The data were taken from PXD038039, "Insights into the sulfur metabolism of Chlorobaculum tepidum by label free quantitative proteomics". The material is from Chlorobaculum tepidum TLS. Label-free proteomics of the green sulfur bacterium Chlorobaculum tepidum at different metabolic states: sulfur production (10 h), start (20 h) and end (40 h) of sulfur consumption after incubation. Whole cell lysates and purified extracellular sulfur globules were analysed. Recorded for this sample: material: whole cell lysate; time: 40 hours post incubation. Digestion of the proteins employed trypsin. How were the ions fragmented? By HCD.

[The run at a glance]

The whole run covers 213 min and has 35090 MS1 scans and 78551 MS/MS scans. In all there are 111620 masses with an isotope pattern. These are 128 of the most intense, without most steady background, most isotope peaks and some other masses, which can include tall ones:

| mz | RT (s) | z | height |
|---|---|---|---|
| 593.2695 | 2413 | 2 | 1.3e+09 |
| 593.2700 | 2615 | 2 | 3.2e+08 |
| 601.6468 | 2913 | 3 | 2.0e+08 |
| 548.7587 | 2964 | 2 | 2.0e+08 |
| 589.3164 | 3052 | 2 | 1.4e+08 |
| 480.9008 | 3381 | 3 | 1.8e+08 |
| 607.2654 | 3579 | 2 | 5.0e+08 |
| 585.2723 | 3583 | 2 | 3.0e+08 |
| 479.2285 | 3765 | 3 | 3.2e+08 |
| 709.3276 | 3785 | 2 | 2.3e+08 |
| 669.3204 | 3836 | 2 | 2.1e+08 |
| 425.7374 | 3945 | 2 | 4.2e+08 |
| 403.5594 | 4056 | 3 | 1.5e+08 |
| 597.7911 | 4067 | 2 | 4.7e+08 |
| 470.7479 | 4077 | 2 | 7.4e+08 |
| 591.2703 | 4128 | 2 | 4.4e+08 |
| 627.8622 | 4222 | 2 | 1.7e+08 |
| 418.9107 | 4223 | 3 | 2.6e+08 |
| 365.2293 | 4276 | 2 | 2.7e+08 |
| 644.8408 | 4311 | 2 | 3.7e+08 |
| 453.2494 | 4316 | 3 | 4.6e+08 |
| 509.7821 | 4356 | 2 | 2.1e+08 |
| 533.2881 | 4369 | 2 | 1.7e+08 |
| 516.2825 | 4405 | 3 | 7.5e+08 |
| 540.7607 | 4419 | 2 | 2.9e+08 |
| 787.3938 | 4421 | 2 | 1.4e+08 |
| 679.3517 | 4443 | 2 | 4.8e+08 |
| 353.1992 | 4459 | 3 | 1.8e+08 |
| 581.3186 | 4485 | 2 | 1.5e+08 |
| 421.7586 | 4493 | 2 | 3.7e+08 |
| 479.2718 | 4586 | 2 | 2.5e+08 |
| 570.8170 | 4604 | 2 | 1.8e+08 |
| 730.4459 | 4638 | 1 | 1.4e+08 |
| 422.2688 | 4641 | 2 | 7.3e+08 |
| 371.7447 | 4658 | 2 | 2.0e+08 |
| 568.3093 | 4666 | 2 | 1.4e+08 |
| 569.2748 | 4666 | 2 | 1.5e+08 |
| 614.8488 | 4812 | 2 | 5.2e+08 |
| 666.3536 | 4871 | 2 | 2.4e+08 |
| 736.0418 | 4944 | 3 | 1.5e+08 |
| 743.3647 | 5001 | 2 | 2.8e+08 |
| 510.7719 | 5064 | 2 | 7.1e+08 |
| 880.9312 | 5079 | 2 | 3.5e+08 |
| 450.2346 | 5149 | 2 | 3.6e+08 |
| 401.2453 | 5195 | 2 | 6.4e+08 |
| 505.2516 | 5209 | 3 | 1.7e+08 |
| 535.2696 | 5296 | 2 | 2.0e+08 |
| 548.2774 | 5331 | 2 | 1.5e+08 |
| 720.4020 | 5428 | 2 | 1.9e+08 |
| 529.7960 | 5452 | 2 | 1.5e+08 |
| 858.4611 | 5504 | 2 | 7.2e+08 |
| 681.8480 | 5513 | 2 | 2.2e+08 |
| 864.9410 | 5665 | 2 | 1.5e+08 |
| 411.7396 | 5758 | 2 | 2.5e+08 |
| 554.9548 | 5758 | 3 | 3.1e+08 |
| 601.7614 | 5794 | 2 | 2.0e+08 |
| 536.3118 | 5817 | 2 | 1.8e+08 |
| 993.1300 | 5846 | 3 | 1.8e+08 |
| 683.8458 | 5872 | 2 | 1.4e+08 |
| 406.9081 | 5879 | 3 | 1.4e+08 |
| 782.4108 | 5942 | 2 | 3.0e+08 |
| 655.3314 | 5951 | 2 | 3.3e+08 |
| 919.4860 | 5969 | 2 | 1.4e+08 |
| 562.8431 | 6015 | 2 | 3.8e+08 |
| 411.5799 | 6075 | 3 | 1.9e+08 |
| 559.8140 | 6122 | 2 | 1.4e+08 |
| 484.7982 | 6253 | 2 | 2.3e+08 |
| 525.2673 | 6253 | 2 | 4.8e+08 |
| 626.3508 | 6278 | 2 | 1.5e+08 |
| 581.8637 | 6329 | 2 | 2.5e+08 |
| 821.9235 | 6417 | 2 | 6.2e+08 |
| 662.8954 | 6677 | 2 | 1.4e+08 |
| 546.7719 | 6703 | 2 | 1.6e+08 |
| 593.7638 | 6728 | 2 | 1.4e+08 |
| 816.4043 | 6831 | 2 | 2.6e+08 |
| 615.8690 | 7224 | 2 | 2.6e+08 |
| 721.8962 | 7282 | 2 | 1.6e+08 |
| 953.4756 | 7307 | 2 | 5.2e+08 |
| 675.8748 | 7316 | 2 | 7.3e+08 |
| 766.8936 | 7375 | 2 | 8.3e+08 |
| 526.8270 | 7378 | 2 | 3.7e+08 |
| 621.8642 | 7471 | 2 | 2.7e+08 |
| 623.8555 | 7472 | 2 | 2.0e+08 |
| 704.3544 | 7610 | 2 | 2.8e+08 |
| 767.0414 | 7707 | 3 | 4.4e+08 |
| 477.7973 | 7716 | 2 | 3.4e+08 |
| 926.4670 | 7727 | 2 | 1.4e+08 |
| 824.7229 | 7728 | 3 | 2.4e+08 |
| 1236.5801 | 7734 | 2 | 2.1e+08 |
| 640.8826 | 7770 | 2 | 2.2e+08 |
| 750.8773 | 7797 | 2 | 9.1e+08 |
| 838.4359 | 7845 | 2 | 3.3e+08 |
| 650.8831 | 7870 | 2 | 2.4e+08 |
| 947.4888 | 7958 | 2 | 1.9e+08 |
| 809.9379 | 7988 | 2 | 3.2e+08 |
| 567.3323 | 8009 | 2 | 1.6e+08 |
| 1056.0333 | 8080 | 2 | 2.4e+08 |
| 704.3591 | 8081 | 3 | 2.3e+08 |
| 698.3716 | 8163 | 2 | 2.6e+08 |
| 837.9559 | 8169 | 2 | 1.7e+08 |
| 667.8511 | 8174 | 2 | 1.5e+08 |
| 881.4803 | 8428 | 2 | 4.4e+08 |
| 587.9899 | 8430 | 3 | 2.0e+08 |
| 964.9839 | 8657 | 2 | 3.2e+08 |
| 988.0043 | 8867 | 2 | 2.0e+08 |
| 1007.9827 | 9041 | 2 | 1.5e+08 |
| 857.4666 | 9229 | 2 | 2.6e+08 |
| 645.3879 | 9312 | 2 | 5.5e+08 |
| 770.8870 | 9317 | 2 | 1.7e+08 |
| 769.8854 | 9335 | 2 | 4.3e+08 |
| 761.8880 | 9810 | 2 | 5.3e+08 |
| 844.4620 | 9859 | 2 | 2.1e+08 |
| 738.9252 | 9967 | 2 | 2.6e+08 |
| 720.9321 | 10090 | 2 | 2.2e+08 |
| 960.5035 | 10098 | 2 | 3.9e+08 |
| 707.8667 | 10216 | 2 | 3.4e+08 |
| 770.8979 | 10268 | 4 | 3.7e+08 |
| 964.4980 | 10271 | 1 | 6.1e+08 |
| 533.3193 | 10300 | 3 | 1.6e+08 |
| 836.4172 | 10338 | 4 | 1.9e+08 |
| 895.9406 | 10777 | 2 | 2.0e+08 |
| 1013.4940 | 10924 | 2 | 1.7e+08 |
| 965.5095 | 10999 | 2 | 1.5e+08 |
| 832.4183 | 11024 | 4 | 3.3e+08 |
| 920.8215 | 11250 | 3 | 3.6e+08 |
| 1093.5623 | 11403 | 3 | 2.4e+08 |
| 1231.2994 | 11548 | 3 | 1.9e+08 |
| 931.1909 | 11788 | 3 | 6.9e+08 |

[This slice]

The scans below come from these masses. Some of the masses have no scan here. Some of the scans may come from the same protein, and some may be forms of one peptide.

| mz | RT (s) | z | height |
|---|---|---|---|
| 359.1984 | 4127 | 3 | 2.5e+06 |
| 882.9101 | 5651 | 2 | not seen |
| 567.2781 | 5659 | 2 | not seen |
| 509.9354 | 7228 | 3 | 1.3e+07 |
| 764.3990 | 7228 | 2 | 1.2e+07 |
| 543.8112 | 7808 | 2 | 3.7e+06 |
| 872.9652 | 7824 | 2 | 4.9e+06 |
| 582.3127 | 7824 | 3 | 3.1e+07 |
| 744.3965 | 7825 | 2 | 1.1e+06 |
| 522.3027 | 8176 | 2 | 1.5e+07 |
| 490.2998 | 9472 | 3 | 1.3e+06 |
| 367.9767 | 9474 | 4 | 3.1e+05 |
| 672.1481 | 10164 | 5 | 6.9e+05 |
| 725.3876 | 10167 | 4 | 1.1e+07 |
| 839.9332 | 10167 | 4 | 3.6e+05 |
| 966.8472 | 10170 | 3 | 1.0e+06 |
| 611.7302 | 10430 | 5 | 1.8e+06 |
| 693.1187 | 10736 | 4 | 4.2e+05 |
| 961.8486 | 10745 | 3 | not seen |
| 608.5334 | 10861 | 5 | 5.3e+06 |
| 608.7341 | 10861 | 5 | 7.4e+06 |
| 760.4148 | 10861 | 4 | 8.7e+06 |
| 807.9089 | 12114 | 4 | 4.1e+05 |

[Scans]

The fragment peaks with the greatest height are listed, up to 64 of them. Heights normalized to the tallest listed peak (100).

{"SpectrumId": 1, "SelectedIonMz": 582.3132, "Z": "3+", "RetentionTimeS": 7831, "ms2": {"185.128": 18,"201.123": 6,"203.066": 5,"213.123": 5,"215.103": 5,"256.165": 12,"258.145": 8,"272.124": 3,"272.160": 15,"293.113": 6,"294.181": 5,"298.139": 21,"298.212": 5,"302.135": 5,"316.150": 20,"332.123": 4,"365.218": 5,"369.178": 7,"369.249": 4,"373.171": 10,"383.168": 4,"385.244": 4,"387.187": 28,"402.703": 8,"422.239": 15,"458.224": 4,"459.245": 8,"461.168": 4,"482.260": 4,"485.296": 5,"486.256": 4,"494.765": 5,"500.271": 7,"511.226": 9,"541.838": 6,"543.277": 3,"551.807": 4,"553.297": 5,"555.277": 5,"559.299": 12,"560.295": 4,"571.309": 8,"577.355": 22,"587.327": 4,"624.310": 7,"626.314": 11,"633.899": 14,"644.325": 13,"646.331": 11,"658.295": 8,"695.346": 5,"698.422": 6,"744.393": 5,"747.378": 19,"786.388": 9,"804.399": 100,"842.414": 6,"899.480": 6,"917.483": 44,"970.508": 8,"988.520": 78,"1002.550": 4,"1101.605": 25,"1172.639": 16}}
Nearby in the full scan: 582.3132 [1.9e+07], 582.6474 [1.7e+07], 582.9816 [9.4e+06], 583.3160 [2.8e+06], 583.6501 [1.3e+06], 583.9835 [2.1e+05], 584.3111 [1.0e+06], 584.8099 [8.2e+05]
Fragment matches:
  804.399 y8
  988.520 y10
  917.483 y9
  387.187 internal-DSLA
  1101.605 y11
  298.139 internal-DSL-H2O
  316.150 internal-DSL
  747.378 y7
  185.128 internal-LA
  1172.639 y12
  272.160 internal-SLA
  422.239 y4
  644.325 b7
  559.299 y5
  256.165 internal-AIA
  646.331 y6
  626.314 b7-H2O
  373.171 b4
  786.388 y8-H2O
  459.245 y9²⁺
  970.508 y10-H2O
  258.145 b3
  402.703 y8²⁺
  899.480 y9-H2O
  201.123 internal-SL
  555.277 b6-H2O
  298.212 internal-LAI
  744.393 y15²⁺
  494.765 y10²⁺
  203.066 internal-DS
  294.181 y2
  302.135 internal-VDS
  215.103 internal-VD
  365.218 y3
  383.168 internal-GTSH
  369.249 internal-LAIA
  486.256 y10-NH3²⁺
  385.244 internal-SLAI
  272.124 internal-GVD
Candidate: TGVDSLAIAIGTSHGAFK
Confidence: 0.99
From: fructose-bisphosphate aldolase (fbaA, Q8KDJ7)

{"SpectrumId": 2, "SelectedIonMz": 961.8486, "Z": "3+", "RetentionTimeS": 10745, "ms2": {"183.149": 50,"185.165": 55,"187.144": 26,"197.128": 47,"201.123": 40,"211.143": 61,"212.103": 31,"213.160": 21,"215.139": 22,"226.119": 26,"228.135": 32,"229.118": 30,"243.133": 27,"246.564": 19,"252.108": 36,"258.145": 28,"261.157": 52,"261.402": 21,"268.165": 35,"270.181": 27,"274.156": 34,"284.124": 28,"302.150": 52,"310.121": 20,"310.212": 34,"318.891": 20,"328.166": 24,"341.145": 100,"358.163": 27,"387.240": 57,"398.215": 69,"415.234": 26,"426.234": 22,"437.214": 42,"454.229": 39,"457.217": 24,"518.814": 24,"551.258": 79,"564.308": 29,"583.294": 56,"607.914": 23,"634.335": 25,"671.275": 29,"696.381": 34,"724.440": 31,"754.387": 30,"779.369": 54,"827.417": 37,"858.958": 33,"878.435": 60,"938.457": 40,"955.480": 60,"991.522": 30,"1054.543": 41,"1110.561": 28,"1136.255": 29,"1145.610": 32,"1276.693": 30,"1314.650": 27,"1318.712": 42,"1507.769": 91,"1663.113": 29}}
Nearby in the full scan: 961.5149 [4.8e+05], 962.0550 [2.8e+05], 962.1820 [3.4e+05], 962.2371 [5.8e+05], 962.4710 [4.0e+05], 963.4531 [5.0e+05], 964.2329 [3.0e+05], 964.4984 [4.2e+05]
Fragment matches:
  341.145 internal-PQD
  1507.769 y14
  398.215 y4
  211.143 b2
  955.480 y9
  387.240 a4
  583.294 y6
  302.150 internal-PGF
  261.157 y3
  183.149 a2
  1054.543 y10
  938.457 y9-NH3
  454.229 internal-PQDL
  827.417 y8
  252.108 internal-HGG
  268.165 b3
  310.212 internal-PIV
  696.381 y7
  724.440 b7
  754.387 y14²⁺
  1276.693 b13
  415.234 b4
Candidate: IPGFPIVLHGASSVPQDLVQMINAHGGK via the M+1 peak
Confidence: 0.90
From: fructose-bisphosphate aldolase (fbaA, Q8KDJ7)

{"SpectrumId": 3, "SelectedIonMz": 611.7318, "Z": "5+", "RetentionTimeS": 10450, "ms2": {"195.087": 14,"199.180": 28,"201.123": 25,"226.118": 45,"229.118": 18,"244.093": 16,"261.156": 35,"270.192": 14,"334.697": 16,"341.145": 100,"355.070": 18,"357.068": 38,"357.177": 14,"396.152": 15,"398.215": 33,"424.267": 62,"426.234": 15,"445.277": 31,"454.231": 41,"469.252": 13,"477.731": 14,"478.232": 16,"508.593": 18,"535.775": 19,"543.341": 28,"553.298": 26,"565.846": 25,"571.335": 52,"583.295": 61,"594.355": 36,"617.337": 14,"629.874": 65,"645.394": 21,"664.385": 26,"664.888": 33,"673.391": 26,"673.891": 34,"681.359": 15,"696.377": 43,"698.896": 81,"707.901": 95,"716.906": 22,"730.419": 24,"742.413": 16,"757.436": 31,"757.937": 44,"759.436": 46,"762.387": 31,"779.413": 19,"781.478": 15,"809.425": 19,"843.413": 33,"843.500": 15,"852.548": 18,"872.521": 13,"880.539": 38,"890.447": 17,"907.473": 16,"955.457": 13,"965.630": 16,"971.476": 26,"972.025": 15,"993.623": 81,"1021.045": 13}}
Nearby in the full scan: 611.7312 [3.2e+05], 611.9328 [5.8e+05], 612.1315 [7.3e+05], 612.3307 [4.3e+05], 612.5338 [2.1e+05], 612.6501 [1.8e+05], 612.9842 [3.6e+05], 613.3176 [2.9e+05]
Fragment matches:
  341.145 internal-PQD
  707.901 b14-H2O²⁺
  993.623 b9
  629.874 b12²⁺
  424.267 b4
  583.295 y6
  571.335 b5
  226.118 internal-PQ
  757.937 b15-H2O²⁺ 13C
  696.377 y7
  454.231 internal-PQDL
  880.539 b8
  594.355 b11²⁺
  261.156 y3
  673.891 b13²⁺ 13C
  664.888 b13-H2O²⁺ 13C
  398.215 y4
  843.413 y8
  762.387 y14²⁺
  757.436 b15-H2O²⁺
  543.341 a5
  673.391 b13²⁺
  971.476 y9
  664.385 b13-H2O²⁺
  553.298 internal-PQDLV
  565.846 b10²⁺
  201.123 internal-DL-CO
  716.906 b14²⁺
  779.413 y8-CH4SO
  535.775 y10²⁺
  852.548 a8
  508.593 y14³⁺
  229.118 internal-DL
  334.697 b6²⁺
  965.630 a9
  244.093 internal-QD
  478.232 y9-NH3²⁺ 13C
  907.473 y9-CH4SO
  681.359 internal-PQDLVQ
  781.478 b7
  477.731 y9-NH3²⁺
  357.177 internal-QDL
  270.192 b2
  195.087 internal-HG
  469.252 y5
Candidate: RIPGFPIVLHGASSVPQDLVQM(+15.99)INAHGGK
Confidence: 0.99
From: fructose-bisphosphate aldolase (fbaA, Q8KDJ7)

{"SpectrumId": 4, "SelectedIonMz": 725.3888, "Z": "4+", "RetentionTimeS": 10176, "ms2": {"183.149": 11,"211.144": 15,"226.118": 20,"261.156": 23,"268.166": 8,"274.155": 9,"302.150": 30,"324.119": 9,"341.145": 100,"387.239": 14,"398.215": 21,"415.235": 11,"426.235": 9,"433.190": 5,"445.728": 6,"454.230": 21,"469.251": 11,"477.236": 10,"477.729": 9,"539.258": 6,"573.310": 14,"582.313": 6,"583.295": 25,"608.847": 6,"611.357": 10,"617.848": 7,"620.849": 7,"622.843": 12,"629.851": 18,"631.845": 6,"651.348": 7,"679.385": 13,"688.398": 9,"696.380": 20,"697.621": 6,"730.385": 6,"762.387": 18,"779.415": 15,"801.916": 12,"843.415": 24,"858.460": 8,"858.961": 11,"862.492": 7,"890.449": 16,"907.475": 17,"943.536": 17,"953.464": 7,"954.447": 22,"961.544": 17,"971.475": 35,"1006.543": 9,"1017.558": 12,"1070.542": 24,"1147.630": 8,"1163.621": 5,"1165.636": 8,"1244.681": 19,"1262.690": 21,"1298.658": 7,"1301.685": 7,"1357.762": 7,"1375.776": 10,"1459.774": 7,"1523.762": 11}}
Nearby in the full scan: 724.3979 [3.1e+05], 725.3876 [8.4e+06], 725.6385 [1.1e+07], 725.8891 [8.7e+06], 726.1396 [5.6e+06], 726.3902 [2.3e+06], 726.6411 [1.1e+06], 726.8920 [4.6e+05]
Against scan 3, the neutral mass is about 156.10 Da lighter. Recurring here: that scan's y3, y4, y5, y6, y7, y8, y9 and y14²⁺. Shifted by that mass: that scan's b4 to 268.166 (b3 here), b5 to 415.235 (b4 here).
Fragment matches:
  341.145 internal-PQD
  971.475 y9
  302.150 internal-PGF
  583.295 y6
  843.415 y8
  1070.542 y10
  261.156 y3
  954.447 y9-NH3
  398.215 y4
  454.230 internal-PQDL
  696.380 y7
  226.118 internal-PQ
  762.387 y14²⁺
  629.851 b13-H2O²⁺
  907.475 y9-CH4SO
  779.415 y8-CH4SO
  211.144 b2
  387.239 a4
  679.385 b14-H2O²⁺
  1523.762 y14
  415.235 b4
  858.961 b17²⁺ 13C
  183.149 a2
  469.251 y5
  611.357 internal-PGFPIV
  1375.776 b14
  477.729 y9-NH3²⁺
  1006.543 y10-CH4SO
  688.398 b14²⁺
  268.166 b3
  858.460 b17²⁺
  1298.658 y12
  1459.774 y14-CH4SO
  1357.762 b14-H2O
  730.385 y14-CH4SO²⁺
Candidate: IPGFPIVLHGASSVPQDLVQM(+15.99)INAHGGK
Confidence: 0.99
From: fructose-bisphosphate aldolase (fbaA, Q8KDJ7)

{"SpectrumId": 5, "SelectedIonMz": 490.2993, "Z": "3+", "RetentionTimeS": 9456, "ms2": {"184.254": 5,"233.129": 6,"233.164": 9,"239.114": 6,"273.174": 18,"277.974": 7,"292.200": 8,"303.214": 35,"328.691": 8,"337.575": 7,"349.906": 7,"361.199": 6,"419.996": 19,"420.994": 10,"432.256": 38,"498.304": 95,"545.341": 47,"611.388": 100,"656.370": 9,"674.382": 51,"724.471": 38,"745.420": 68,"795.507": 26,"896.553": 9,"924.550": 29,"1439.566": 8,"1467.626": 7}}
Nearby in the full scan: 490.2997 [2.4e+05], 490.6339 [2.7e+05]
Fragment matches:
  611.388 b5
  498.304 b4
  745.420 y6
  674.382 y5
  545.341 y4
  432.256 y3
  724.471 b6
  303.214 y2
  924.550 b8
  795.507 b7
  273.174 y4²⁺
  656.370 y5-H2O
  896.553 a8
  328.691 y5-H2O²⁺
Candidate: IRLDILAEIEKR
Confidence: 0.99
From: fructose-bisphosphate aldolase (fbaA, Q8KDJ7)

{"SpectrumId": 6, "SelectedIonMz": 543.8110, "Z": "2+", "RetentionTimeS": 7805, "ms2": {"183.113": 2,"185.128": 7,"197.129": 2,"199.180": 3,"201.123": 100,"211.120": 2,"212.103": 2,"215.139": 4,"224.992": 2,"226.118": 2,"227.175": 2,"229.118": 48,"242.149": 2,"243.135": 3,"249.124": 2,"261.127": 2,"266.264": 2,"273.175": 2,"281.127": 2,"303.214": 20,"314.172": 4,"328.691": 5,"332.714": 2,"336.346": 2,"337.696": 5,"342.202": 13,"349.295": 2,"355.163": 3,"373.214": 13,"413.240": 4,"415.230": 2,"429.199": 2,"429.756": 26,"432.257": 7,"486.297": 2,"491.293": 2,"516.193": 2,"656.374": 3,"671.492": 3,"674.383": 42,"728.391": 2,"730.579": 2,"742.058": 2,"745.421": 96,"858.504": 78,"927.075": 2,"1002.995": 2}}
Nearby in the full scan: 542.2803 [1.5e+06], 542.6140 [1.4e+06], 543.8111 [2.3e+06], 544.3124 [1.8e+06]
Against scan 5, the neutral mass is about 382.27 Da lighter. The peaks in common include that scan's y2, y3, y4²⁺, y5 and y6. Shifted by that mass: that scan's b5 to 229.118 (b2 here), b6 to 342.202 (b3 here), b7 to 413.240 (b4 here).
Fragment matches:
  201.123 a2
  745.421 y6
  858.504 y7
  229.118 b2
  674.383 y5
  429.756 y7²⁺
  303.214 y2
  373.214 y6²⁺
  342.202 b3
  185.128 internal-LA
  432.257 y3
  328.691 y5-H2O²⁺
  337.696 y5²⁺
  314.172 internal-LAE
  413.240 b4
  215.139 internal-EI-CO
  656.374 y5-H2O
  199.180 internal-IL-CO
  243.135 internal-EI
  415.230 y3-NH3
  486.297 y8²⁺
  227.175 internal-IL
  728.391 y6-NH3
  273.175 y4²⁺
Candidate: DILAEIEKR
Confidence: 0.99
From: fructose-bisphosphate aldolase (fbaA, Q8KDJ7)

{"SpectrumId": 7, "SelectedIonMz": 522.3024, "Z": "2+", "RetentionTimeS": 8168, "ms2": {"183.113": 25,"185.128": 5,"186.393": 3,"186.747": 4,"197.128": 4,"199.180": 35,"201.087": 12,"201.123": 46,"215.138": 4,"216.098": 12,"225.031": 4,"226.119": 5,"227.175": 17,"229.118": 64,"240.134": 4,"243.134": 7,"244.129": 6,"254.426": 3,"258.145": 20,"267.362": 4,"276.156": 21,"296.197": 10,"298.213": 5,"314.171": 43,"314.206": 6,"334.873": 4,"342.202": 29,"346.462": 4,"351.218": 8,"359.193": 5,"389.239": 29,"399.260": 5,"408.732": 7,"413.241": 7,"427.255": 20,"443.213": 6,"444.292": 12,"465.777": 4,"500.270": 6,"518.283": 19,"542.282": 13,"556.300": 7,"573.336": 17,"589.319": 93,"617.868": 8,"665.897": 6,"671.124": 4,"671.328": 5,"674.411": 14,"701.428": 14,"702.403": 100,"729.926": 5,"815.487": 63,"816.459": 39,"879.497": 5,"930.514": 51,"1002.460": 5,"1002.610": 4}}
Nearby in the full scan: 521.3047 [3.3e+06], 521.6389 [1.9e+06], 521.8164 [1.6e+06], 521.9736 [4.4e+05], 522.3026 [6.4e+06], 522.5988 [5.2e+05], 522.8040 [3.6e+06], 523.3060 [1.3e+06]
Fragment matches:
  702.403 y6
  589.319 y5
  229.118 b2
  815.487 y7
  930.514 y8
  201.123 a2
  314.171 internal-LAE
  199.180 internal-IL-CO
  342.202 b3
  389.239 y3
  276.156 y2
  258.145 y2-H2O
  427.255 internal-ILAE
  518.283 y4
  227.175 internal-IL
  201.087 internal-AE
  413.241 internal-DILA
  243.134 internal-EI
  443.213 internal-AEIE
  500.270 y4-H2O
  314.206 a3
  185.128 internal-LA
  298.213 internal-ILA
  215.138 internal-EI-CO
Candidate: LDILAEIEK
Confidence: 0.99
From: fructose-bisphosphate aldolase (fbaA, Q8KDJ7)

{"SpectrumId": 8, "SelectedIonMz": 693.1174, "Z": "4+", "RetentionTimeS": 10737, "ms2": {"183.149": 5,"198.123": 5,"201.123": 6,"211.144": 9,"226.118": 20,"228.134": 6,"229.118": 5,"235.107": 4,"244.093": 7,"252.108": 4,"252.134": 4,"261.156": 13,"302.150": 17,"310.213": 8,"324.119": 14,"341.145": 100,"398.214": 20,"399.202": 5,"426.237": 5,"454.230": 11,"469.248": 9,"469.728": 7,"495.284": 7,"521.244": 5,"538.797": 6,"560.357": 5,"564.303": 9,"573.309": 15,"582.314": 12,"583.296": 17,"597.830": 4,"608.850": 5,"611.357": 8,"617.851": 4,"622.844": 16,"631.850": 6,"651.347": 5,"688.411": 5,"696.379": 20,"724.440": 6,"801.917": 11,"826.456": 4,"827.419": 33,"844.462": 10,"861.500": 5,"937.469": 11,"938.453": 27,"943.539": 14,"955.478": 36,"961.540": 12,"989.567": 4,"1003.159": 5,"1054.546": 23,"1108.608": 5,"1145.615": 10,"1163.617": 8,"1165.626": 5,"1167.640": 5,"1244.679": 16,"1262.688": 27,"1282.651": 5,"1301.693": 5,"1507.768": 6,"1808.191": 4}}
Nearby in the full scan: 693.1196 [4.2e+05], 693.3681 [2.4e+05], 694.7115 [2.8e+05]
Compared with scan 4, the neutral mass is about 129.09 Da lighter. Shared peaks include scan 4's y3, y4, y5, y6 and y7.
Fragment matches:
  341.145 internal-PQD
  955.478 y9
  827.419 y8
  938.453 y9-NH3
  1262.688 b13
  1054.546 y10
  398.214 y4
  696.379 y7
  226.118 internal-PQ
  583.296 y6
  302.150 b3
  622.844 b13-H2O²⁺
  1244.679 b13-H2O
  573.309 b12-H2O²⁺
  261.156 y3
  582.314 b12²⁺
  801.917 b16²⁺
  454.230 internal-PQDL
  1145.615 b12-H2O
  469.248 y5
  211.144 internal-PI
  310.213 internal-PIV
  1163.617 b12
  611.357 b6
  244.093 internal-QD
  495.284 b10²⁺
  469.728 y9-NH3²⁺
  201.123 internal-DL-CO
  228.134 internal-VQ
  1507.768 y14
  724.440 b7
  631.850 b13²⁺
  538.797 b11²⁺
  229.118 internal-DL
  399.202 b4
  198.123 internal-PQ-CO
  183.149 internal-PI-CO
  1282.651 y12
  861.500 b8
  1167.640 y11
  560.357 internal-PIVLH
  252.108 internal-HGG
Candidate: PGFPIVLHGASSVPQDLVQMINAHGGK
Confidence: 0.99
From: fructose-bisphosphate aldolase (fbaA, Q8KDJ7)

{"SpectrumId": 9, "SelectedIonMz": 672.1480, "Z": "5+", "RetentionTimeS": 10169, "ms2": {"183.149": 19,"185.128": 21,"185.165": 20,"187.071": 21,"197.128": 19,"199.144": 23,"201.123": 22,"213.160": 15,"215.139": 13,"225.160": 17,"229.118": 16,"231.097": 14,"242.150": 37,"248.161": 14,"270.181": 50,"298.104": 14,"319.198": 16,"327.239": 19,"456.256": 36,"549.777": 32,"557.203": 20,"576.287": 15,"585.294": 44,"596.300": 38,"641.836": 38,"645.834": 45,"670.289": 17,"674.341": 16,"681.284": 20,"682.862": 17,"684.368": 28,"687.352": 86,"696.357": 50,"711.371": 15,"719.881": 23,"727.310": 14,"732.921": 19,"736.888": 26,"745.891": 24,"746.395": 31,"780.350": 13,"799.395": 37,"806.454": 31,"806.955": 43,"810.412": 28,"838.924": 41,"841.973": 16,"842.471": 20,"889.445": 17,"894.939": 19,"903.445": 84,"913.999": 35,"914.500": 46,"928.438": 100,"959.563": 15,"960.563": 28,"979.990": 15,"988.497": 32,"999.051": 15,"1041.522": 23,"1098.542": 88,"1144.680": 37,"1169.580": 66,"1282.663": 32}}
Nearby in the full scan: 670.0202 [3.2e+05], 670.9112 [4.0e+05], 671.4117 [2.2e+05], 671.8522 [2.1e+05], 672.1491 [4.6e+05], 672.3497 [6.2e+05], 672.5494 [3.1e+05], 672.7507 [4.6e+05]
Fragment matches:
  928.438 y8
  1098.542 y10
  687.352 b12-H2O²⁺
  903.445 b16²⁺
  1169.580 y11
  696.357 b12²⁺
  270.181 internal-LGV
  645.834 b11²⁺
  585.294 y11²⁺
  838.924 b15²⁺
  596.300 b10²⁺
  641.836 y12²⁺
  799.395 y7
  242.150 internal-LAG
  456.256 y4
  1282.663 y12
  988.497 b18²⁺
  549.777 y10²⁺
  746.395 b13²⁺ 13C
  684.368 y6
  810.412 b14²⁺
  736.888 b13-H2O²⁺
  745.891 b13²⁺
  719.881 y14²⁺
  1041.522 y9
  199.144 internal-VV
  201.123 internal-VT
  185.128 internal-LA
  187.071 internal-EG
  185.165 internal-VL-CO
  894.939 b16-NH3²⁺
  327.239 b3
  682.862 y13-NH3²⁺
  229.118 internal-VE
  319.198 y3
  711.371 y14-NH3²⁺
  979.990 b18-NH3²⁺
  576.287 y11-H2O²⁺
  213.160 internal-VL
  248.161 y2
Candidate: KVVEFAHQHDVTVEGELGVLAGIEDEVHATK
Confidence: 0.99
From: fructose-bisphosphate aldolase (fbaA, Q8KDJ7)

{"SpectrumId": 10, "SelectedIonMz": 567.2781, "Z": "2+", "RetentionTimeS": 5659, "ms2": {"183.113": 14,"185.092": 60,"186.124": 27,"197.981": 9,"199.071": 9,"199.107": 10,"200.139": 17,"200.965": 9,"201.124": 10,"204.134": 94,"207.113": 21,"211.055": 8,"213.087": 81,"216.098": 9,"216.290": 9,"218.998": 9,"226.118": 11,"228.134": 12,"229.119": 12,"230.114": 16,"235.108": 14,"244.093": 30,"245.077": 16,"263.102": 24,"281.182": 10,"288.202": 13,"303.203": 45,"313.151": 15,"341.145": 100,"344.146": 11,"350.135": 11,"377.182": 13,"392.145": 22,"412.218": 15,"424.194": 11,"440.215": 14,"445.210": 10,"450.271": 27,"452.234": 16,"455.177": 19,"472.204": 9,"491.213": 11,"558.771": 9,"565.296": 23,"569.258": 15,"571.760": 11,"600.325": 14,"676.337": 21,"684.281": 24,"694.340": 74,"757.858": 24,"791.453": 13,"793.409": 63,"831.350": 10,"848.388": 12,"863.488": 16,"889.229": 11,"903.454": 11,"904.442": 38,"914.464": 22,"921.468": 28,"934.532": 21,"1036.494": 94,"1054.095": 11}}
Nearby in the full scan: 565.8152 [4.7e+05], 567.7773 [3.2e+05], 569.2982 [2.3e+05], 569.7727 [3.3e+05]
Fragment matches:
  341.145 b3
  1036.494 y9
  204.134 y2
  213.087 b2
  694.340 y6
  793.409 y7
  185.092 a2
  303.203 y3
  904.442 y8-NH3
  244.093 internal-DQ
  921.468 y8
  450.271 y4
  186.124 y2-H2O
  263.102 internal-DF
  684.281 b6
  565.296 y5
  392.145 internal-EDF
  200.139 internal-QV-CO
  452.234 y8-H2O²⁺
  245.077 internal-ED
  313.151 a3
  412.218 a4
  569.258 b5
  235.108 internal-DF-CO
  440.215 b4
  229.119 internal-VE
  228.134 internal-QV
  903.454 y8-H2O
  491.213 internal-VEDF
  344.146 internal-VED
  201.124 internal-VE-CO
  831.350 b7
  472.204 internal-DQVE
  216.098 internal-DQ-CO
Candidate: PDQVEDFVGK
Confidence: 0.99
From: fructose-bisphosphate aldolase (fbaA, Q8KDJ7)

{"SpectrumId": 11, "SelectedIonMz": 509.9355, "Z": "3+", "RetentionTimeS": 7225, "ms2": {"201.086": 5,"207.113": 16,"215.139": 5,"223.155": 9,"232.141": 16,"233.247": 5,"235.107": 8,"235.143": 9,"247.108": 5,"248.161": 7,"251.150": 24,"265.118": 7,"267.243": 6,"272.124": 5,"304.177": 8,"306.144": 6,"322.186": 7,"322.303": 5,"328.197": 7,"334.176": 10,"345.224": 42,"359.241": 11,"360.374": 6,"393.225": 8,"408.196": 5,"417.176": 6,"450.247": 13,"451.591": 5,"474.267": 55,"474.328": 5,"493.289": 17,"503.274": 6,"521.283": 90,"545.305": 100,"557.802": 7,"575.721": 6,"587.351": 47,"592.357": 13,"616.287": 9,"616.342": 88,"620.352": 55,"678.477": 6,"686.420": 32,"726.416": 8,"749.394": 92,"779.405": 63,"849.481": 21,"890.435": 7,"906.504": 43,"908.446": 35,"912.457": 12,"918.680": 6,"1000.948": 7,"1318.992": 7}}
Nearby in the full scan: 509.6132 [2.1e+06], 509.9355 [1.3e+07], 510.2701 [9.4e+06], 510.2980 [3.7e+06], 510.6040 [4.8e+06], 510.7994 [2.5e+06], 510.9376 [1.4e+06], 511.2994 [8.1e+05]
Fragment matches:
  545.305 y5
  749.394 b8
  521.283 b6
  616.342 y6
  779.405 y7
  474.267 y4
  620.352 b7
  345.224 y3
  908.446 y8
  251.150 b2
  493.289 a6
  207.113 internal-YA-CO
  232.141 y2
  592.357 a7
  450.247 b5
  912.457 b9
  223.155 a2
  304.177 b3-H2O
  235.107 internal-YA
  393.225 b4
  890.435 y8-H2O
  328.197 y3-NH3
  322.186 b3
  503.274 b6-H2O
  306.144 internal-YAA
  272.124 internal-AAE
  201.086 internal-AE
Candidate: HLAAGAVEYAAELGR
Confidence: 0.99
From: fructose-bisphosphate aldolase (fbaA, Q8KDJ7)
Likely also present: LGYVLDAIR, charge 2, m/z 510.30; its peaks: b3 334.176, y3 359.241, y5 587.351, y6 686.420, y7 849.481, y8 906.504

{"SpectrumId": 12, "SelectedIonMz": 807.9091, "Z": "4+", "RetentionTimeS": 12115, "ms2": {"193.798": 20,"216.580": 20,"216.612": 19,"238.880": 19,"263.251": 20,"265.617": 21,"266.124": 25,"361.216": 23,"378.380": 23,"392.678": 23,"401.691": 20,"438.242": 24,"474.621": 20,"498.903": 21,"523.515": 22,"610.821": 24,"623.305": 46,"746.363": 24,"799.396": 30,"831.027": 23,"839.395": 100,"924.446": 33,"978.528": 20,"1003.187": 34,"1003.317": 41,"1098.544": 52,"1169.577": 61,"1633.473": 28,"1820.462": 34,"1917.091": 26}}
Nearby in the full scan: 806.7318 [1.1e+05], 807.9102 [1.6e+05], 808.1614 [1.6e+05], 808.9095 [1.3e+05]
Compared with scan 9, this peptide measures about 128.10 Da lighter. Shared peaks include scan 9's y7, y10 and y11. Moved by the same mass, divided by the ion's charge: that scan's b14²⁺ to 746.363 (b13²⁺ here), b16²⁺ to 839.395 (b15²⁺ here), b18²⁺ to 924.446 (b17²⁺ here).
Fragment matches:
  839.395 b15²⁺
  1169.577 y11
  1098.544 y10
  623.305 b11-H2O²⁺
  924.446 b17²⁺
  799.396 y7
  266.124 internal-HQ
  746.363 b13²⁺
  438.242 y4-H2O
Candidate: VVEFAHQHDVTVEGELGVLAGIEDEVHATK
Confidence: 0.60
From: fructose-bisphosphate aldolase (fbaA, Q8KDJ7), if the peptide is right

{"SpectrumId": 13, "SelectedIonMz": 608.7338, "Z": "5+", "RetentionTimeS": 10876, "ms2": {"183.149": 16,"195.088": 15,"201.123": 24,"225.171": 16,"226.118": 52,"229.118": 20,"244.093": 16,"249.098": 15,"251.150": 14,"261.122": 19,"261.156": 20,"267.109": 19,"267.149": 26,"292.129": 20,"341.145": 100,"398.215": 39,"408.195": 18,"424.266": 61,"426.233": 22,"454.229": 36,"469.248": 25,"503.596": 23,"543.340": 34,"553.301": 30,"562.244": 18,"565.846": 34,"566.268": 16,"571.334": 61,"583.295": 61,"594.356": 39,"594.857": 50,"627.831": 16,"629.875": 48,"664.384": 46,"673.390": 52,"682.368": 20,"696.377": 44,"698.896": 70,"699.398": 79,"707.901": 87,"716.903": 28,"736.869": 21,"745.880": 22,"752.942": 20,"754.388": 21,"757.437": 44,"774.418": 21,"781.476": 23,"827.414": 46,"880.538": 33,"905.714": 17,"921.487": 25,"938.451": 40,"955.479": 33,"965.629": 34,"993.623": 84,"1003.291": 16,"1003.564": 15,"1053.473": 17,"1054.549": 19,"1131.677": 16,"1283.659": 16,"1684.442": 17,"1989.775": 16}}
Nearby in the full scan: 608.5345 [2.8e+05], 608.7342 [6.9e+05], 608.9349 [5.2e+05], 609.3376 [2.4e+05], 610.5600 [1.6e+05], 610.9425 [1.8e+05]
Fragment matches:
  341.145 internal-PQD
  707.901 b14-H2O²⁺
  993.623 b9
  583.295 y6
  571.334 b5
  424.266 b4
  673.390 b13²⁺
  226.118 internal-PQ
  594.857 b11²⁺ 13C
  629.875 b12²⁺
  664.384 b13-H2O²⁺
  827.414 y8
  757.437 b15-H2O²⁺
  696.377 y7
  938.451 y9-NH3
  398.215 y4
  594.356 b11²⁺
  454.229 internal-PQDL
  565.846 b10²⁺
  543.340 a5
  965.629 a9
  880.538 b8
  955.479 y9
  553.301 internal-PQDLV
  716.903 b14²⁺
  469.248 y5
  201.123 internal-DL-CO
  781.476 b7
  745.880 y14-NH3²⁺
  754.388 y14²⁺
  229.118 internal-DL
  261.156 y3
  1054.549 y10
  244.093 internal-QD
  566.268 y6-NH3
  195.088 internal-HG
  251.150 internal-LH
Candidate: RIPGFPIVLHGASSVPQDLVQMINAHGGK via the M+1 peak
Confidence: 0.99
From: fructose-bisphosphate aldolase (fbaA, Q8KDJ7)

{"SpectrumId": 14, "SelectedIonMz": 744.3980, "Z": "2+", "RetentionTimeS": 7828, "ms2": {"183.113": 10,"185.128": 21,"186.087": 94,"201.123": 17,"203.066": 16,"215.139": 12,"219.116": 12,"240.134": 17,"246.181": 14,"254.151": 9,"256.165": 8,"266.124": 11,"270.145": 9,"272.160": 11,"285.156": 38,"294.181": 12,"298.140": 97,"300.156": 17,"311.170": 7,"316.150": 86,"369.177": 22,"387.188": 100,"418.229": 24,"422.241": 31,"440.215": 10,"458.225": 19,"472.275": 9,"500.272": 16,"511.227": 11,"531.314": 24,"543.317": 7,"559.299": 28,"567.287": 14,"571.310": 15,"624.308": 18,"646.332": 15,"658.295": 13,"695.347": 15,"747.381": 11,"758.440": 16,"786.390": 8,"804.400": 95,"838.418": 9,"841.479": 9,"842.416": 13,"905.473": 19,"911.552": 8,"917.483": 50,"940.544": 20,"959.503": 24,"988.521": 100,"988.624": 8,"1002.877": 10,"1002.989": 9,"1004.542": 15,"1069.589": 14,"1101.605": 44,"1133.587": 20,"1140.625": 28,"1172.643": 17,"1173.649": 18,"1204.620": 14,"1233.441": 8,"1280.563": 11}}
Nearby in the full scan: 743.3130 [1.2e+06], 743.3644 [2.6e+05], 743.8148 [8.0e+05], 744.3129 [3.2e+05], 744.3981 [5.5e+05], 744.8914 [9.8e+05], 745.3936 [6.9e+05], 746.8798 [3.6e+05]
Against scan 1, the neutral mass is about 257.14 Da lighter. The two peak together, so the shorter may have broken off the longer in the ion source. Shared peaks include scan 1's y5, y6, y7, y8, y9, y10, y11 and y12. Shifted by that mass: that scan's b7 to 387.188 (b4 here).
Fragment matches:
  387.188 b4
  988.521 y10
  298.140 b3-H2O
  804.400 y8
  316.150 b3
  917.483 y9
  1101.605 y11
  422.241 y4
  559.299 y5
  369.177 b4-H2O
  185.128 internal-LA
  1173.649 y12 13C
  1172.643 y12
  201.123 internal-SL
  203.066 b2
  500.272 b5
  646.332 y6
  571.310 b6
  294.181 y2
  747.381 y7
  266.124 internal-HGA
  272.160 internal-SLA
  183.113 internal-SL-H2O
  472.275 a5
  254.151 internal-SLA-H2O
  786.390 y8-H2O
  256.165 internal-AIA
  543.317 a6
Candidate: DSLAIAIGTSHGAFK
Confidence: 0.99
From: fructose-bisphosphate aldolase (fbaA, Q8KDJ7)

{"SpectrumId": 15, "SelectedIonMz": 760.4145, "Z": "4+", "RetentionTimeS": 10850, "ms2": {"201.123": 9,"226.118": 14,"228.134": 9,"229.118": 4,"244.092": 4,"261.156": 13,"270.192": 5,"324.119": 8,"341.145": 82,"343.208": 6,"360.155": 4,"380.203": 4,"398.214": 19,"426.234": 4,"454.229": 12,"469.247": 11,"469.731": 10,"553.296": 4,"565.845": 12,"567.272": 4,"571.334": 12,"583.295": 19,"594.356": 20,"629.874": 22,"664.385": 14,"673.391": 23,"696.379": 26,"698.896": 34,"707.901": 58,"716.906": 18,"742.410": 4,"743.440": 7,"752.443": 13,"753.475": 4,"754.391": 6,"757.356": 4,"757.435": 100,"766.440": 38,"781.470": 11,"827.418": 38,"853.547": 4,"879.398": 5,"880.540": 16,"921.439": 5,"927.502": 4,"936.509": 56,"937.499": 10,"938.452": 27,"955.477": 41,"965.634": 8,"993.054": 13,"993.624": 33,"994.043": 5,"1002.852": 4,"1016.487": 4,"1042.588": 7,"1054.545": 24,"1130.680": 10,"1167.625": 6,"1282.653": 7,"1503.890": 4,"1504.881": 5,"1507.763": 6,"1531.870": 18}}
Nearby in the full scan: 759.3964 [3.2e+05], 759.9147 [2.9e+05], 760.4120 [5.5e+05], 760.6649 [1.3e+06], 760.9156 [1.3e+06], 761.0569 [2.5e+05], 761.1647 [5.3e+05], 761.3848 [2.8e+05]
Against scan 3, the neutral mass is about 15.99 Da lighter. The peaks in common include scan 3's b12²⁺, b13²⁺, b14²⁺, y3, y4, y5, y6 and y7. Moved by the same mass, divided by the ion's charge: scan 3's y8 to 827.418, y9 to 955.477, y14²⁺ to 754.391.
Fragment matches:
  757.435 b15-H2O²⁺
  341.145 internal-PQD
  707.901 b14-H2O²⁺
  936.509 b18²⁺
  955.477 y9
  827.418 y8
  766.440 b15²⁺
  993.624 b9
  938.452 y9-NH3
  696.379 y7
  1054.545 y10
  673.391 b13²⁺
  629.874 b12²⁺
  594.356 b11²⁺
  398.214 y4
  583.295 y6
  1531.870 b15
  716.906 b14²⁺
  880.540 b8
  226.118 internal-PQ
  664.385 b13-H2O²⁺
  993.054 b19²⁺
  261.156 y3
  565.845 b10²⁺
  454.229 internal-PQDL
  571.334 b5
  781.470 b7
  469.247 y5
  1130.680 b10
  469.731 y9-NH3²⁺
  201.123 internal-DL-CO
  228.134 internal-VQ
  965.634 a9
  1282.653 y12
  1042.588 b20²⁺
  754.391 y14²⁺
  1507.763 y14
  1167.625 y11
  270.192 b2
  927.502 b18-H2O²⁺
  553.296 internal-PQDLV
  229.118 internal-DL
  753.475 a7
  380.203 y4-H2O
  244.092 internal-QD
Candidate: RIPGFPIVLHGASSVPQDLVQMINAHGGK
Confidence: 0.99
From: fructose-bisphosphate aldolase (fbaA, Q8KDJ7)

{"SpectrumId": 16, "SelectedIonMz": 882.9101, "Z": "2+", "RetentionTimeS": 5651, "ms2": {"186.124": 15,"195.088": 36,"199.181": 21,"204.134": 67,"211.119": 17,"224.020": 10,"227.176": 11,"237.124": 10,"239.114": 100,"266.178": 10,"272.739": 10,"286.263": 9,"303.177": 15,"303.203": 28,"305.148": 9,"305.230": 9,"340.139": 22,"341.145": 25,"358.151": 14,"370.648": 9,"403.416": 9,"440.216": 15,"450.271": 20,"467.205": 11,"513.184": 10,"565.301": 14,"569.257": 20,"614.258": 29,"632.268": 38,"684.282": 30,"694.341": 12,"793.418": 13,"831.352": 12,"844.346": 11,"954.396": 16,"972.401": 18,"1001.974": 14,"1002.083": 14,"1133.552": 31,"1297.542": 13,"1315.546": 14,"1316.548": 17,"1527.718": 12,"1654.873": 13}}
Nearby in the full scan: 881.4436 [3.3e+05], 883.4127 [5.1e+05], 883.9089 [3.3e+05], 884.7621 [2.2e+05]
Against scan 10, the neutral mass is about 631.26 Da heavier. The peaks in common include that scan's y2, y3, y4, y5, y6 and y7. Shifted by that mass: scan 10's b2 to 844.346 (b7 here), b3 to 972.401 (b8 here), b6 to 1315.546 (b11 here).
Fragment matches:
  239.114 b2
  204.134 y2
  632.268 b5
  1133.552 y10
  684.282 internal-PDQVED
  614.258 b5-H2O
  303.203 y3
  341.145 internal-PDQ
  450.271 y4
  569.257 internal-PDQVE
  972.401 b8
  1316.548 b11 13C
  211.119 a2
  954.396 b8-H2O
  186.124 y2-H2O
  440.216 internal-PDQV
  565.301 y5
  1315.546 b11
  793.418 y7
  1297.542 b11-H2O
  694.341 y6
  844.346 b7
Candidate: HTYTEPDQVEDFVGK
Confidence: 0.99
From: fructose-bisphosphate aldolase (fbaA, Q8KDJ7)

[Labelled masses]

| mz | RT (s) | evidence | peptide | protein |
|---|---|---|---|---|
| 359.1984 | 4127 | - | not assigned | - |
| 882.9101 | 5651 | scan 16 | HTYTEPDQVEDFVGK | fbaA |
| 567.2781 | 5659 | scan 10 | PDQVEDFVGK | fbaA |
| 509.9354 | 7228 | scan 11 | HLAAGAVEYAAELGR | fbaA |
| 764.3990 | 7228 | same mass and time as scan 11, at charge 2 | HLAAGAVEYAAELGR | fbaA |
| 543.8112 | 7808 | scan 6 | DILAEIEKR | fbaA |
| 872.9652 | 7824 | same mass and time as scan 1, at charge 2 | TGVDSLAIAIGTSHGAFK | fbaA |
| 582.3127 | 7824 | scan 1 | TGVDSLAIAIGTSHGAFK | fbaA |
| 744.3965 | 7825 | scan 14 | DSLAIAIGTSHGAFK | fbaA |
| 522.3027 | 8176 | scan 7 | LDILAEIEK | fbaA |
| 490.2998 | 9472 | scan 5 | IRLDILAEIEKR | fbaA |
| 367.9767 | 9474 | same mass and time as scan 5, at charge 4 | IRLDILAEIEKR | fbaA |
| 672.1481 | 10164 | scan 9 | KVVEFAHQHDVTVEGELGVLAGIEDEVHATK | fbaA |
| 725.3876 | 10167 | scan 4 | IPGFPIVLHGASSVPQDLVQM(+15.99)INAHGGK | fbaA |
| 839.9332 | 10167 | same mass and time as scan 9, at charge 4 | KVVEFAHQHDVTVEGELGVLAGIEDEVHATK | fbaA |
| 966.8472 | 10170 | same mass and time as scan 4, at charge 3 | IPGFPIVLHGASSVPQDLVQM(+15.99)INAHGGK | fbaA |
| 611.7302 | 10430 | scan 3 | RIPGFPIVLHGASSVPQDLVQM(+15.99)INAHGGK | fbaA |
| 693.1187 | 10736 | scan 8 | PGFPIVLHGASSVPQDLVQMINAHGGK | fbaA |
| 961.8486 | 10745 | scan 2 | IPGFPIVLHGASSVPQDLVQMINAHGGK via the M+1 peak | fbaA |
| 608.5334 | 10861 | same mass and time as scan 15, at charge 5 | RIPGFPIVLHGASSVPQDLVQMINAHGGK | fbaA |
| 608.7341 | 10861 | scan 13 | RIPGFPIVLHGASSVPQDLVQMINAHGGK via the M+1 peak | fbaA |
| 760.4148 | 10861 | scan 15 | RIPGFPIVLHGASSVPQDLVQMINAHGGK | fbaA |
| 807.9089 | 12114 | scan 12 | VVEFAHQHDVTVEGELGVLAGIEDEVHATK (uncertain) | fbaA, if the peptide is right |

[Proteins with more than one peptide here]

- Scans 1, 2, 3, 4, 5, 6, 7, 8, 9, 10, 11, 13, 14, 15 and 16: 12 peptides of fructose-bisphosphate aldolase (fbaA, Q8KDJ7). These scans cover residues 73-87, 133-196 and 205-244 of its 323 residues. Scan 12 may belong here too.